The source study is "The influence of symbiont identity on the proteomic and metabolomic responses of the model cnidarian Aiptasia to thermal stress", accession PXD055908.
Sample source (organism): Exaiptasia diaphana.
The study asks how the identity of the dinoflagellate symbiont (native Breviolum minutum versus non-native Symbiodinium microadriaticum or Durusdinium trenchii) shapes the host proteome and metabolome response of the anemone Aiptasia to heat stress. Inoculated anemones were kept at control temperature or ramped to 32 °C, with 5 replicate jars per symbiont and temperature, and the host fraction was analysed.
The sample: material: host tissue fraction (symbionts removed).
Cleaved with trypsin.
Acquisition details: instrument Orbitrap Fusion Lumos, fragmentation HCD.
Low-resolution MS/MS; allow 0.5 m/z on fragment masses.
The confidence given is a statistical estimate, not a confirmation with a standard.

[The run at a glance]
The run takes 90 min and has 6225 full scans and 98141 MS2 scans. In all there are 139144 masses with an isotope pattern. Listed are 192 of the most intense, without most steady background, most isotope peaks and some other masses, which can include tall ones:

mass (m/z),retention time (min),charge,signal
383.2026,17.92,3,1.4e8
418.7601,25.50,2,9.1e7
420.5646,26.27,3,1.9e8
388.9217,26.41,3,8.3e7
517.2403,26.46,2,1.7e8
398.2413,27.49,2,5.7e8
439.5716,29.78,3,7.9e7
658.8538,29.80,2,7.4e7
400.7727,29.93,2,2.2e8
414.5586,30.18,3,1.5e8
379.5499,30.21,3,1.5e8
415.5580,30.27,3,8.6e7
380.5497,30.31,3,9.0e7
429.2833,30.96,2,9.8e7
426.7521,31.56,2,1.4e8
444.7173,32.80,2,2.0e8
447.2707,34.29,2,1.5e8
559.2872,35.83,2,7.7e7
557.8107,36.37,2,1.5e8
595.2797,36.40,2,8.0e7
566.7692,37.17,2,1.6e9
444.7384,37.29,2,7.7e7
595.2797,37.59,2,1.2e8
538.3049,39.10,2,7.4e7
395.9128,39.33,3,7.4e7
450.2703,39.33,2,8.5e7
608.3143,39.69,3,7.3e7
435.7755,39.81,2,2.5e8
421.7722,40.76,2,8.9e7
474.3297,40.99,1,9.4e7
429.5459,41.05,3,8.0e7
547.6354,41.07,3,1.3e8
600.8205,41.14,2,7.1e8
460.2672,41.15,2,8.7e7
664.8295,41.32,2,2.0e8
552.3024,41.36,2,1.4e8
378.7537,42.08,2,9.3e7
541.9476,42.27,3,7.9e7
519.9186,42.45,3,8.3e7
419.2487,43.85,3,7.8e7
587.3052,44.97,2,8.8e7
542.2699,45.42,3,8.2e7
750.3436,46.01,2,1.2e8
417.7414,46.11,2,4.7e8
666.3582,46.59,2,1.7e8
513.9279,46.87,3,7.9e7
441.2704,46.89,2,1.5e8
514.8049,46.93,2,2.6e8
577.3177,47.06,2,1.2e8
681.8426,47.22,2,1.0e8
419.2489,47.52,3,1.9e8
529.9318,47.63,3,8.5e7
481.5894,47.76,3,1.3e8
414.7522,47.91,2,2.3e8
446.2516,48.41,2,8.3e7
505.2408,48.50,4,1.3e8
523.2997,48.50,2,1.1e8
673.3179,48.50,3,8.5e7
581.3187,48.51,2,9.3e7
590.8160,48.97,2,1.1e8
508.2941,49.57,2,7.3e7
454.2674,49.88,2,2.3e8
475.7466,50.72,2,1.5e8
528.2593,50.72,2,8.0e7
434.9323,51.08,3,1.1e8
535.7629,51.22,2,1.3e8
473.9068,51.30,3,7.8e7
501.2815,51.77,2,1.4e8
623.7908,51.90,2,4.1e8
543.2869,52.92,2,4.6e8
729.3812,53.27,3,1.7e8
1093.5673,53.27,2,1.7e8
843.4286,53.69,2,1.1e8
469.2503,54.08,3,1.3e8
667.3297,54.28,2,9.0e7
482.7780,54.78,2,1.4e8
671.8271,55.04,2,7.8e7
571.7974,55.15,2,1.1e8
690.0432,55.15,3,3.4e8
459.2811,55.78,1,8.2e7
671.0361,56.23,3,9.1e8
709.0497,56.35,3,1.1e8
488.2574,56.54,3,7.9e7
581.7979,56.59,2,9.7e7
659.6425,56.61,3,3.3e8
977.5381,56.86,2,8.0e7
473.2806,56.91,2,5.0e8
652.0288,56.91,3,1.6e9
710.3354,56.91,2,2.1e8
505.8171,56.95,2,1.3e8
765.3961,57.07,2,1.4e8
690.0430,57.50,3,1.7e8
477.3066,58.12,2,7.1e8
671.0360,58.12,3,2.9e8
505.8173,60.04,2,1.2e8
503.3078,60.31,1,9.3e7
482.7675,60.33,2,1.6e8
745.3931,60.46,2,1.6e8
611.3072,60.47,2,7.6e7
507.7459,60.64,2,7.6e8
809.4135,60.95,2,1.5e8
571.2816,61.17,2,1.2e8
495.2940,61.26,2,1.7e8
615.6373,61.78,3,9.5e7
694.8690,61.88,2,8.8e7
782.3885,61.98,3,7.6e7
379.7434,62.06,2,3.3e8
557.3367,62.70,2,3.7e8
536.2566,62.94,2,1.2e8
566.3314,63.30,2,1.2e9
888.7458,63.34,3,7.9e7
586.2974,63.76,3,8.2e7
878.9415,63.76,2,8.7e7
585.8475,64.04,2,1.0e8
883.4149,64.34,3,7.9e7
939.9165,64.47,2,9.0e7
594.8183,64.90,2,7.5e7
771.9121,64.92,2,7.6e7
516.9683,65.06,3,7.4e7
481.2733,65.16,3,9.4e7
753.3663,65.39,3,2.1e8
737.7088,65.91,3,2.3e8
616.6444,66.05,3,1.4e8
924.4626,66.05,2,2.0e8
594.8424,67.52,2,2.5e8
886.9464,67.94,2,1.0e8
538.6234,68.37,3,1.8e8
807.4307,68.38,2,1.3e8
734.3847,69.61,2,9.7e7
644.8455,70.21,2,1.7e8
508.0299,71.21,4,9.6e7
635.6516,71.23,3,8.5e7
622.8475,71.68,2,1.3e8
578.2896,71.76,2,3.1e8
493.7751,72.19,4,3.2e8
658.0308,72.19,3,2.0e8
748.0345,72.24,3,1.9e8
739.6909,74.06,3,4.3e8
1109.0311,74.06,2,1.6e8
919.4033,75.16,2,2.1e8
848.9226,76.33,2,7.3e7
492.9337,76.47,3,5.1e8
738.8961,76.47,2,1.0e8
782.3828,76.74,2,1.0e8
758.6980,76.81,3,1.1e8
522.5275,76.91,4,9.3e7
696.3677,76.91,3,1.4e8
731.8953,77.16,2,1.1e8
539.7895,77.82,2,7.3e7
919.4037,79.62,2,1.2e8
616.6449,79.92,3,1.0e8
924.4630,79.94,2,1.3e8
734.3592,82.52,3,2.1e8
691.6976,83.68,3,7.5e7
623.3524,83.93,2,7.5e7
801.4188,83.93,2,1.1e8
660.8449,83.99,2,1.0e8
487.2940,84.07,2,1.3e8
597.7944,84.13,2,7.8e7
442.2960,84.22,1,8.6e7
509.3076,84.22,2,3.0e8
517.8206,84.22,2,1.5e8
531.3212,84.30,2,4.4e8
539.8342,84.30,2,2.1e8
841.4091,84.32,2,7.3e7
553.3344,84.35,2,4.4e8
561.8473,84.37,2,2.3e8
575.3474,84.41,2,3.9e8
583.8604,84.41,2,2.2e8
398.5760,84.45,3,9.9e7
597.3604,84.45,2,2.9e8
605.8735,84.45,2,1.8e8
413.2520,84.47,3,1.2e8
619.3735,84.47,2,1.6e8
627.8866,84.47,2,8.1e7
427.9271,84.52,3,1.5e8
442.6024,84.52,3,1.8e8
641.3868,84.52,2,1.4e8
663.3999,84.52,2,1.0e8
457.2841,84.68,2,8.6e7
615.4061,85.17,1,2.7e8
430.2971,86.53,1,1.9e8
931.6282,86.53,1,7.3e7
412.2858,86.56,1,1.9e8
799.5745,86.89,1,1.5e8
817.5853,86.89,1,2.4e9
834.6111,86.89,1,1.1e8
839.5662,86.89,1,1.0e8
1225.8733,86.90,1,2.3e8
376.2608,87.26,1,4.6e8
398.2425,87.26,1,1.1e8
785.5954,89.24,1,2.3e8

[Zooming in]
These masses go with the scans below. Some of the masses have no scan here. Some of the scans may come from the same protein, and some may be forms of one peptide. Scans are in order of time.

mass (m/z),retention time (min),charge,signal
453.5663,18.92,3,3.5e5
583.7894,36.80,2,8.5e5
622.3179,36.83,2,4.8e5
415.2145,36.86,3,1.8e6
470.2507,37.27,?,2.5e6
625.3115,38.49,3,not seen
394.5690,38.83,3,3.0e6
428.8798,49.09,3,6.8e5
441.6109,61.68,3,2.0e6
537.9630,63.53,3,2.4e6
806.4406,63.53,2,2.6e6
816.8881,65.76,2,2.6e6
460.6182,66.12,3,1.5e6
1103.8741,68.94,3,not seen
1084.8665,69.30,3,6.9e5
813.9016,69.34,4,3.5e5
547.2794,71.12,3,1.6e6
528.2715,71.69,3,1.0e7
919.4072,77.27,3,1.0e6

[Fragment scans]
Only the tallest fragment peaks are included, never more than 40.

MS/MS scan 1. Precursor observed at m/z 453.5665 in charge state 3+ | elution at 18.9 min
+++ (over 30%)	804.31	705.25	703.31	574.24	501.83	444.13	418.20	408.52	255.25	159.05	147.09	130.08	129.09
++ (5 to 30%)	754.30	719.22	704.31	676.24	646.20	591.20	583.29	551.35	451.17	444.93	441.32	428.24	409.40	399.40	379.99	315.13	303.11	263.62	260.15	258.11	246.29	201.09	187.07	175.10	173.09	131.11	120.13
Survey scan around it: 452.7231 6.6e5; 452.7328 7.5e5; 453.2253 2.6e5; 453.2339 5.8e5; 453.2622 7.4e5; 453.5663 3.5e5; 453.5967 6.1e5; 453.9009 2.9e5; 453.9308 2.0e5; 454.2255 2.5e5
Candidate peptides:
#1 AGEVTFADAH(cam)KR, probability 55%
#2 AGEVTFAD(cam)AHKR, probability 20%
The fragments leave the site open.
Peaks accounted for (best match):
- 175.10: y1
- 754.30: y6
- 451.17: y7^2
- 501.83: y8^2
- 129.09: b2
- 258.11: b3
- 676.24: b7
- 303.11: y2 or b6^2
- 551.35: y9^2 or y4-NH3
- 120.13: imm(F)

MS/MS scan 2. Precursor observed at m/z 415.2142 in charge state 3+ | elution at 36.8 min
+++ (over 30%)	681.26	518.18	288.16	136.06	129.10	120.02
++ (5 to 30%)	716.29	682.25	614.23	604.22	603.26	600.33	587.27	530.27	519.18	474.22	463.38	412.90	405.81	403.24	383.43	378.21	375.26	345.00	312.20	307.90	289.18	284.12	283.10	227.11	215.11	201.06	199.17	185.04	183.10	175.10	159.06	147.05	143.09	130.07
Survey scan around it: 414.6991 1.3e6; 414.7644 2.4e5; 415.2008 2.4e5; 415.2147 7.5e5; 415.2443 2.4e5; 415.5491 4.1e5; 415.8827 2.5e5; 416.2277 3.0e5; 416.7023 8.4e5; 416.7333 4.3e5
Candidate peptides:
#1 NGFTPLHVAC(cam)K, probability 98%
Peaks accounted for:
- 147.05: y1
- 378.21: y3
- 614.23: y5
- 307.90: y5^2
- 412.90: y7^2
- 463.38: y8^2
- 129.10: y1-H2O
- 403.24: b4-NH3
- 120.02: imm(F)

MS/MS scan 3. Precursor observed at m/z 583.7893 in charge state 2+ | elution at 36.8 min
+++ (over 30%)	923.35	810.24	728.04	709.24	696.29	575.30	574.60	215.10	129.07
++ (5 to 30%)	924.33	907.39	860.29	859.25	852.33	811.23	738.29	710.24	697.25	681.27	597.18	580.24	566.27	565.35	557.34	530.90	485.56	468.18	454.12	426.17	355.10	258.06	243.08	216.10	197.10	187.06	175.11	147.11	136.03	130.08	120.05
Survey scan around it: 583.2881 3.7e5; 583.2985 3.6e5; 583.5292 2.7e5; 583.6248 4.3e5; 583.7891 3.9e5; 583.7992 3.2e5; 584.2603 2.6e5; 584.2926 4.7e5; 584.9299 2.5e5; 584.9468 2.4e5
Candidate peptides:
#1 QGEGVVEFSSK, probability 95%
Peaks accounted for:
- 147.11: y1
- 468.18: y4
- 597.18: y5
- 696.29: y6
- 852.33: y8
- 129.07: y1-H2O
- 580.24: y5-NH3
- 355.10: b4-NH3
- 454.12: b5-NH3
- 681.27: b7-H2O
- 574.60: precursor-H2O^2
- 120.05: imm(F)
- 697.25: y6 13C

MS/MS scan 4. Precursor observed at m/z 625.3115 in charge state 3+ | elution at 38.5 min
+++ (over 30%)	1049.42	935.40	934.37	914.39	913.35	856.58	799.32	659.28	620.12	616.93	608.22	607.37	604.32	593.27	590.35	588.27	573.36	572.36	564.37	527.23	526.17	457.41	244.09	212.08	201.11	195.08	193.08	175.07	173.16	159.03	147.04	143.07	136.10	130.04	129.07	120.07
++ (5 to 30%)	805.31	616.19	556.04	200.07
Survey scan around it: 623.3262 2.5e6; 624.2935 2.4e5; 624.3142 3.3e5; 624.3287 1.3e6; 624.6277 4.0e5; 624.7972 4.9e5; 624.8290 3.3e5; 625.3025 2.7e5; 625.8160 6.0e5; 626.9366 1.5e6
Candidate peptides: unidentified

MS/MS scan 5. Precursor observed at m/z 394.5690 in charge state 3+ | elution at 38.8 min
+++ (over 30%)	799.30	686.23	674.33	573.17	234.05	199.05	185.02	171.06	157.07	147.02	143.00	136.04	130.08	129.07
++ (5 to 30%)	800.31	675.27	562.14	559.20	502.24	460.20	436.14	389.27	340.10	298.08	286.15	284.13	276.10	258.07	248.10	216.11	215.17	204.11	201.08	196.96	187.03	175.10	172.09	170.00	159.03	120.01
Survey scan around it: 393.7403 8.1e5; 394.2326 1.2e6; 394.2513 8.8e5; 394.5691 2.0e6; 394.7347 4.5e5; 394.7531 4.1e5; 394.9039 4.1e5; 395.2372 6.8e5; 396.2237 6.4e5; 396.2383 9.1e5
Candidate peptides:
#1 VVAILLHSDSK, probability 99%
Peaks accounted for:
- 147.02: y1
- 234.05: y2
- 175.10: y3^2
- 436.14: y4
- 573.17: y5
- 686.23: y6
- 799.30: y7
- 199.05: b2
- 129.07: y1-H2O
- 171.06: a2
- 800.31: y7 13C

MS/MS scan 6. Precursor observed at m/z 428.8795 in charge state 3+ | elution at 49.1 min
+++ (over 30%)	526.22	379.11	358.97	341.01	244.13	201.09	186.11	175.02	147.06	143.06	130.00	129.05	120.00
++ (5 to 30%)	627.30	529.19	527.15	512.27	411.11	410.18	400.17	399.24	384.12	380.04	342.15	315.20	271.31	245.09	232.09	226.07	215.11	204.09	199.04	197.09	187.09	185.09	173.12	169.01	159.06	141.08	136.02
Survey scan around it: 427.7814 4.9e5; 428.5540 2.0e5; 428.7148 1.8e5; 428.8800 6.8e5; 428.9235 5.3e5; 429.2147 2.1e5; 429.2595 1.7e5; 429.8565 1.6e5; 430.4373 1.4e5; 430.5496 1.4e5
Candidate peptides:
#1 (cam)-KLDDTEFFGR, probability 55%
#2 KLDD(cam)TEFFGR, probability 15%
#3 KLD(cam)DTEFFGR, probability 15%
The fragments leave the site open.
Peaks accounted for (best match):
- 175.02: y1
- 232.09: y2
- 379.11: y3
- 526.22: y4
- 186.11: b1
- 529.19: b4
- 215.11: y2-NH3
- 120.00: imm(F)

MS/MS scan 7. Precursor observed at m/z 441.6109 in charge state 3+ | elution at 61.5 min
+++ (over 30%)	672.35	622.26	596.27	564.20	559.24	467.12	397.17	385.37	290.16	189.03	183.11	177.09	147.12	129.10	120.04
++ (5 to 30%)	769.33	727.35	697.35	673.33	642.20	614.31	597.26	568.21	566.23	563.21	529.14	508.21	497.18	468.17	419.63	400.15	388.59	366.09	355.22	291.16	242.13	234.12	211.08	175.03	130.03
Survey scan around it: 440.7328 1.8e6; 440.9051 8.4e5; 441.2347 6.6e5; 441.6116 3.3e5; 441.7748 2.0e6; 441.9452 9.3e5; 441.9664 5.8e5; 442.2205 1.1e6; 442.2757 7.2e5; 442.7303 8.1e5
Candidate peptides:
#1 NREPVIQLLLK, probability 99%
Peaks accounted for:
- 147.12: y1
- 614.31: y5
- 727.35: y6
- 400.15: b3
- 497.18: b4
- 596.27: b5
- 419.63: b7^2
- 129.10: y1-H2O
- 242.13: y2-H2O
- 355.22: b6^2 or y3-H2O
- 597.26: b5 13C

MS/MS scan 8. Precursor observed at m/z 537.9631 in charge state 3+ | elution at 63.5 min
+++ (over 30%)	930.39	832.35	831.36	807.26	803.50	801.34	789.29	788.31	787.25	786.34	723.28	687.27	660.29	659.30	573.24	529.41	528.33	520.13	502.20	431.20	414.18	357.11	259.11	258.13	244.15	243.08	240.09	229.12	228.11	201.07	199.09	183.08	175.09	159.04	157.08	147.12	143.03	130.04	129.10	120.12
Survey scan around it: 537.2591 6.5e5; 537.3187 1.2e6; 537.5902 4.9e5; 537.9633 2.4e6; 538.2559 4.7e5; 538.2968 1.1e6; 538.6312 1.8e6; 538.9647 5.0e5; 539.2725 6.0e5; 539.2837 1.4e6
Candidate peptides:
#1 GAVEVLLENNAAVNAK, probability 99%
Peaks accounted for:
- 147.12: y1
- 431.20: y4
- 502.20: y5
- 573.24: y6
- 687.27: y7
- 801.34: y8
- 930.39: y9
- 228.11: b3
- 357.11: b4
- 520.13: b10^2
- 129.10: b2 or y1-H2O

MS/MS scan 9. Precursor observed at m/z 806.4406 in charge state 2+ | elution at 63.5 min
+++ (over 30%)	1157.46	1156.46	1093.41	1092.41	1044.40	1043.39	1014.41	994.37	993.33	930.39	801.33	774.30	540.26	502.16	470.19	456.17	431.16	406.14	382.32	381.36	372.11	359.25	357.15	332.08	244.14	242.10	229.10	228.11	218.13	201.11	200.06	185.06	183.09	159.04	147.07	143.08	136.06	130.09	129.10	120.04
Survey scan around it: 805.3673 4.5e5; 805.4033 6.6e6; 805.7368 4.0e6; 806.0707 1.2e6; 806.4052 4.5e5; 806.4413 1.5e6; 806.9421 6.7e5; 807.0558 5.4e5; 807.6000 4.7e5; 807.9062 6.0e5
The same neutral mass as scan 8, in a different charge state and at about the same time. Recurring here: that scan's b3, b4, y1, y4, y5, y8 and y9.
Candidate peptides:
#1 GAVEVLLENNAAVNAK, probability 99%
Peaks accounted for:
- 147.07: y1
- 218.13: y2
- 332.08: y3
- 431.16: y4
- 502.16: y5
- 801.33: y8
- 930.39: y9
- 1043.39: y10
- 1156.46: y11
- 129.10: b2
- 228.11: b3
- 357.15: b4
- 456.17: b5
- 200.06: a3
- 1044.40: y10 13C
- 1157.46: y11 13C

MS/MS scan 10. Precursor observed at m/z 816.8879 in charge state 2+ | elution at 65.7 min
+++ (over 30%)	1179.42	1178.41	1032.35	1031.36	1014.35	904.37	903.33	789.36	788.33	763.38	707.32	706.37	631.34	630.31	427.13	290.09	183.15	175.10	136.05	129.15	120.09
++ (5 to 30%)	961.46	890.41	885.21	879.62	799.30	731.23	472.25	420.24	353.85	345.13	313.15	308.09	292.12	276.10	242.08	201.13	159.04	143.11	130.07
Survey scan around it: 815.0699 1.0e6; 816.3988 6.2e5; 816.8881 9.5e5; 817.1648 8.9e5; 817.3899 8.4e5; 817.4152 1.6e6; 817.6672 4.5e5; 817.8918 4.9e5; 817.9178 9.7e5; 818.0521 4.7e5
Candidate peptides:
#1 YSGFFQDGTPLTGSR, probability 99%
Peaks accounted for:
- 175.10: y1
- 420.24: y4
- 630.31: y6
- 731.23: y7
- 788.33: y8
- 903.33: y9
- 1031.36: y10
- 1178.41: y11
- 308.09: b3
- 290.09: b3-H2O
- 885.21: b8-NH3
- 427.13: a4
- 120.09: imm(F)
- 631.34: y6 13C
- 789.36: y8 13C
- 904.37: y9 13C
- 1032.35: y10 13C
- 1179.42: y11 13C

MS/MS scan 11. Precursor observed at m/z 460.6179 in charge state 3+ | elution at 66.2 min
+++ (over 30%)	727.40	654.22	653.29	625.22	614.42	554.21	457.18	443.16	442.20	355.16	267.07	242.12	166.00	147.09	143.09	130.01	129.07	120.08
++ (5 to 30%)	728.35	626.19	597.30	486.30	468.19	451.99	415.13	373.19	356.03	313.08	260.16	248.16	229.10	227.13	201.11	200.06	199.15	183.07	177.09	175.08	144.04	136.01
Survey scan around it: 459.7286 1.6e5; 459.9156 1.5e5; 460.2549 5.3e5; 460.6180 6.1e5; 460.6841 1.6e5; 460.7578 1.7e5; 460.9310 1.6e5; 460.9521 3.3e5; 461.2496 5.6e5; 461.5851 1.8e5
Compared with scan 7, this peptide measures about 57.02 Da heavier. The peaks in common include that scan's y1, y5 and y6. Moved by the same mass: that scan's b3 to 457.18, b4 to 554.21, b5 to 653.29.
Candidate peptides:
#1 (cam)-NREPVIQLLLK, probability 65%
#2 NRE(cam)PVIQLLLK, probability 20%
The fragments leave the site open.
Peaks accounted for (best match):
- 147.09: y1
- 260.16: y2
- 373.19: y3
- 486.30: y4
- 614.42: y5
- 727.40: y6
- 457.18: b3
- 229.10: b3^2
- 554.21: b4
- 653.29: b5
- 129.07: y1-H2O
- 242.12: y2-H2O
- 654.22: b5 13C
- 728.35: y6 13C

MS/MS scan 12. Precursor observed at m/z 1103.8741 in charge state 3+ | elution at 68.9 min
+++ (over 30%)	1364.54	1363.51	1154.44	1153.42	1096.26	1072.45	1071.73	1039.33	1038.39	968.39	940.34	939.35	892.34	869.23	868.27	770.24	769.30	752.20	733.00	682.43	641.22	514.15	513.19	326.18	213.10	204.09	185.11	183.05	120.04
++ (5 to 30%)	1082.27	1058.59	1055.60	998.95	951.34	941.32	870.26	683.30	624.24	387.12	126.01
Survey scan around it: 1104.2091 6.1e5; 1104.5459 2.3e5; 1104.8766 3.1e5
Candidate peptides:
#1 VLLNNDGNQQVTTEDGFTPIDVAVQQGH(cam)DK, probability 30%
#2 VLLNNDGNQQVTTEDGFTPIDVAVQQGHD(cam)K, probability 10%
The fragments leave the site open.
Peaks accounted for (best match):
- 513.19: y4
- 641.22: y5
- 769.30: y6
- 868.27: y7
- 939.35: y8
- 1038.39: y9
- 1153.42: y10
- 1363.51: y12
- 682.43: y12^2
- 892.34: y16^2
- 213.10: b2
- 326.18: b3
- 968.39: b9
- 624.24: y5-NH3
- 951.34: b9-NH3
- 185.11: a2
- 998.95: y18-NH3^2 or y18-H2O^2
- 120.04: imm(F)
- 770.24: y6 13C
- 940.34: y8 13C
- 1039.33: y9 13C
- 1154.44: y10 13C
- 1364.54: y12 13C

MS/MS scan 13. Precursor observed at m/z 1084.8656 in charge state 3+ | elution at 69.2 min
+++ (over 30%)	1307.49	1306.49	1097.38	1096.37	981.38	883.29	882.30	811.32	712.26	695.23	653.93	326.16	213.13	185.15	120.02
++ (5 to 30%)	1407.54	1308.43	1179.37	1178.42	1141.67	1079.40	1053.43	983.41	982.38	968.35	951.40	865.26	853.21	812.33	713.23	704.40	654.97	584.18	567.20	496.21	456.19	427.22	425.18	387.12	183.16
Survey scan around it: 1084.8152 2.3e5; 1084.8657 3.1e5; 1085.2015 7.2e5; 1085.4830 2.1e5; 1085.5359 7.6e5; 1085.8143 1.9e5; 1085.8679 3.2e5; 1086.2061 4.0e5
Candidate peptides:
#1 VLLNNDGNQQVTTEDGFTPIDVAVQQGHDK, probability 90%
Peaks accounted for:
- 456.19: y4
- 584.18: y5
- 712.26: y6
- 811.32: y7
- 882.30: y8
- 981.38: y9
- 1306.49: y12
- 653.93: y12^2
- 1407.54: y13
- 704.40: y13^2
- 213.13: b2
- 326.16: b3
- 968.35: b9
- 567.20: y5-NH3
- 695.23: y6-NH3
- 865.26: y8-NH3
- 951.40: b9-NH3
- 1178.42: b11-NH3
- 185.15: a2
- 1096.37: y10 or b10
- 120.02: imm(F)
- 713.23: y6 13C
- 812.33: y7 13C
- 883.29: y8 13C
- 982.38: y9 13C
- 1307.49: y12 13C

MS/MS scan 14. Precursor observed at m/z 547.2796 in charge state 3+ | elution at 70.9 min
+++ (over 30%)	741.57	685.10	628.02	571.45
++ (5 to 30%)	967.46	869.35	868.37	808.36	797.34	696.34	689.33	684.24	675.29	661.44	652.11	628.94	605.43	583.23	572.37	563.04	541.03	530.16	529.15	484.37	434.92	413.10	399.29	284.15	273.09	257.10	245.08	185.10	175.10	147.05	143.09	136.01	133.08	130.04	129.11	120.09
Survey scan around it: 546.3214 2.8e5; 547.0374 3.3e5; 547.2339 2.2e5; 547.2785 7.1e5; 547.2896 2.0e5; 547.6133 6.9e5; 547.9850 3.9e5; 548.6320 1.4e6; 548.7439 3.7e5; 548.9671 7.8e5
Candidate peptides:
#1 EGDEELVATLLE(cam)HK, probability 45%
#2 EGDEELVATLLEH(cam)K, probability 25%
The fragments leave the site open.
Peaks accounted for (best match):
- 147.05: y1
- 284.15: y2
- 583.23: y4
- 696.34: y5
- 797.34: y6
- 399.29: y6^2
- 868.37: y7
- 434.92: y7^2
- 967.46: y8
- 484.37: y8^2
- 541.03: y9^2
- 605.43: y10^2
- 529.15: b10^2
- 129.11: y1-H2O
- 413.10: b4-H2O or b8-H2O^2
- 869.35: y7 13C

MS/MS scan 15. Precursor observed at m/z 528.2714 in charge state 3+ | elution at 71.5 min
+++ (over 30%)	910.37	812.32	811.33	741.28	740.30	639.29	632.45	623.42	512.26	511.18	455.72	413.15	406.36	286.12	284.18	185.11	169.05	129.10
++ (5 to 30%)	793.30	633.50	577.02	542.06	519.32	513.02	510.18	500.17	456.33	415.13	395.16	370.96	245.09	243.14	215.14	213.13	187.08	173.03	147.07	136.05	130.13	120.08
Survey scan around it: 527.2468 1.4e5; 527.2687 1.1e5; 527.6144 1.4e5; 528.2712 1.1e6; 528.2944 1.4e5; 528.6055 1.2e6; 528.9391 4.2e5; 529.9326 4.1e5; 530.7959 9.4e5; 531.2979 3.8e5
Candidate peptides:
#1 EGDEELVATLLEHK, probability 99%
Peaks accounted for:
- 147.07: y1
- 284.18: y2
- 413.15: y3
- 639.29: y5
- 740.30: y6
- 811.33: y7
- 406.36: y7^2
- 910.37: y8
- 455.72: y8^2
- 187.08: b2
- 129.10: y1-H2O
- 395.16: y3-H2O
- 542.06: b5-H2O
- 577.02: y10^2 or b11-H2O^2
- 741.28: y6 13C
- 812.32: y7 13C

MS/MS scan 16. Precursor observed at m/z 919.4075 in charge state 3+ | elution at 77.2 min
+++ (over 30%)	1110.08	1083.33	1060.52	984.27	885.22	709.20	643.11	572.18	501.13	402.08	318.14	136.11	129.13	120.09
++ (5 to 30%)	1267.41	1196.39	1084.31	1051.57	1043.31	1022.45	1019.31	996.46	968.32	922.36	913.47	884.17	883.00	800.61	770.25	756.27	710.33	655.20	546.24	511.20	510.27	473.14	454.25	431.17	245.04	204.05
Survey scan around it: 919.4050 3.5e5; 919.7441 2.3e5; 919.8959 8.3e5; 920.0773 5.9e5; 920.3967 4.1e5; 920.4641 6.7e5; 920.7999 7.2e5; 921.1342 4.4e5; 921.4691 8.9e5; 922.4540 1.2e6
Candidate peptides:
#1 LGYGFVEFEDSKDADDC(cam)VYDLNGK, probability 90%
Peaks accounted for:
- 204.05: y2
- 318.14: y3
- 431.17: y4
- 546.24: y5
- 709.20: y6
- 968.32: y8
- 1083.33: y9
- 800.61: y14^2
- 572.18: y15^3
- 922.36: y16^2
- 1060.52: y18^2
- 1110.08: y19^2
- 129.13: y1-H2O
- 1051.57: y18-H2O^2
- 510.27: a5
- 120.09: imm(F)
- 136.11: imm(Y)
- 710.33: y6 13C
- 1084.31: y9 13C

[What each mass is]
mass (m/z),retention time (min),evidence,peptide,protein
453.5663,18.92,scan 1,AGEVTFADAH(cam)KR (uncertain),"RRM domain-containing protein (A0A913XGF3), if the peptide is right"
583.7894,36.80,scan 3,QGEGVVEFSSK,RRM domain-containing protein (A0A913XGF3)
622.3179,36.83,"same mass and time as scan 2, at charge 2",NGFTPLHVAC(cam)K,Ankyrin (A0A913WWW2)
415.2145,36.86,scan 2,NGFTPLHVAC(cam)K,Ankyrin (A0A913WWW2)
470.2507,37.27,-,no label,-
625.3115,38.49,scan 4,no label,-
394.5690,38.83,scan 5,VVAILLHSDSK,Ankyrin (A0A913WWW2)
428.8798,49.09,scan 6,(cam)-KLDDTEFFGR (uncertain),"RRM domain-containing protein (A0A913XGF3), if the peptide is right"
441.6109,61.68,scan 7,NREPVIQLLLK,Ankyrin (A0A913WWW2)
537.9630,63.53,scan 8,GAVEVLLENNAAVNAK,Ankyrin (A0A913WWW2)
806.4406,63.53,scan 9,GAVEVLLENNAAVNAK,Ankyrin (A0A913WWW2)
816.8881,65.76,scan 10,YSGFFQDGTPLTGSR,Ankyrin (A0A913WWW2)
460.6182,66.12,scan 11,(cam)-NREPVIQLLLK (site uncertain),Ankyrin (A0A913WWW2)
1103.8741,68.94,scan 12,VLLNNDGNQQVTTEDGFTPIDVAVQQGH(cam)DK (only a guess),"Ankyrin (A0A913WWW2), if the peptide is right"
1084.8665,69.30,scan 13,VLLNNDGNQQVTTEDGFTPIDVAVQQGHDK,Ankyrin (A0A913WWW2)
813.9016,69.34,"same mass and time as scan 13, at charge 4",VLLNNDGNQQVTTEDGFTPIDVAVQQGHDK,Ankyrin (A0A913WWW2)
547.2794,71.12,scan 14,EGDEELVATLLE(cam)HK (only a guess),"Ankyrin (A0A913WWW2), if the peptide is right"
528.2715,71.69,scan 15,EGDEELVATLLEHK,Ankyrin (A0A913WWW2)
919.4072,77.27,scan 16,LGYGFVEFEDSKDADDC(cam)VYDLNGK,RRM domain-containing protein (A0A913XGF3)

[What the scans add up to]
- Scans 2, 5, 7, 8, 9, 10, 11, 13 and 15: 7 peptides of Ankyrin (A0A913WWW2). These scans cover residues 90-105, 127-167, 367-377, 379-389, 510-523 and 878-892 of its 1657 residues. Scans 12 and 14 may belong here too.
- Scans 3 and 16: 2 peptides of RRM domain-containing protein (A0A913XGF3). These scans cover residues 39-62 and 152-162 of its 331 residues. Scans 1 and 6 may belong here too.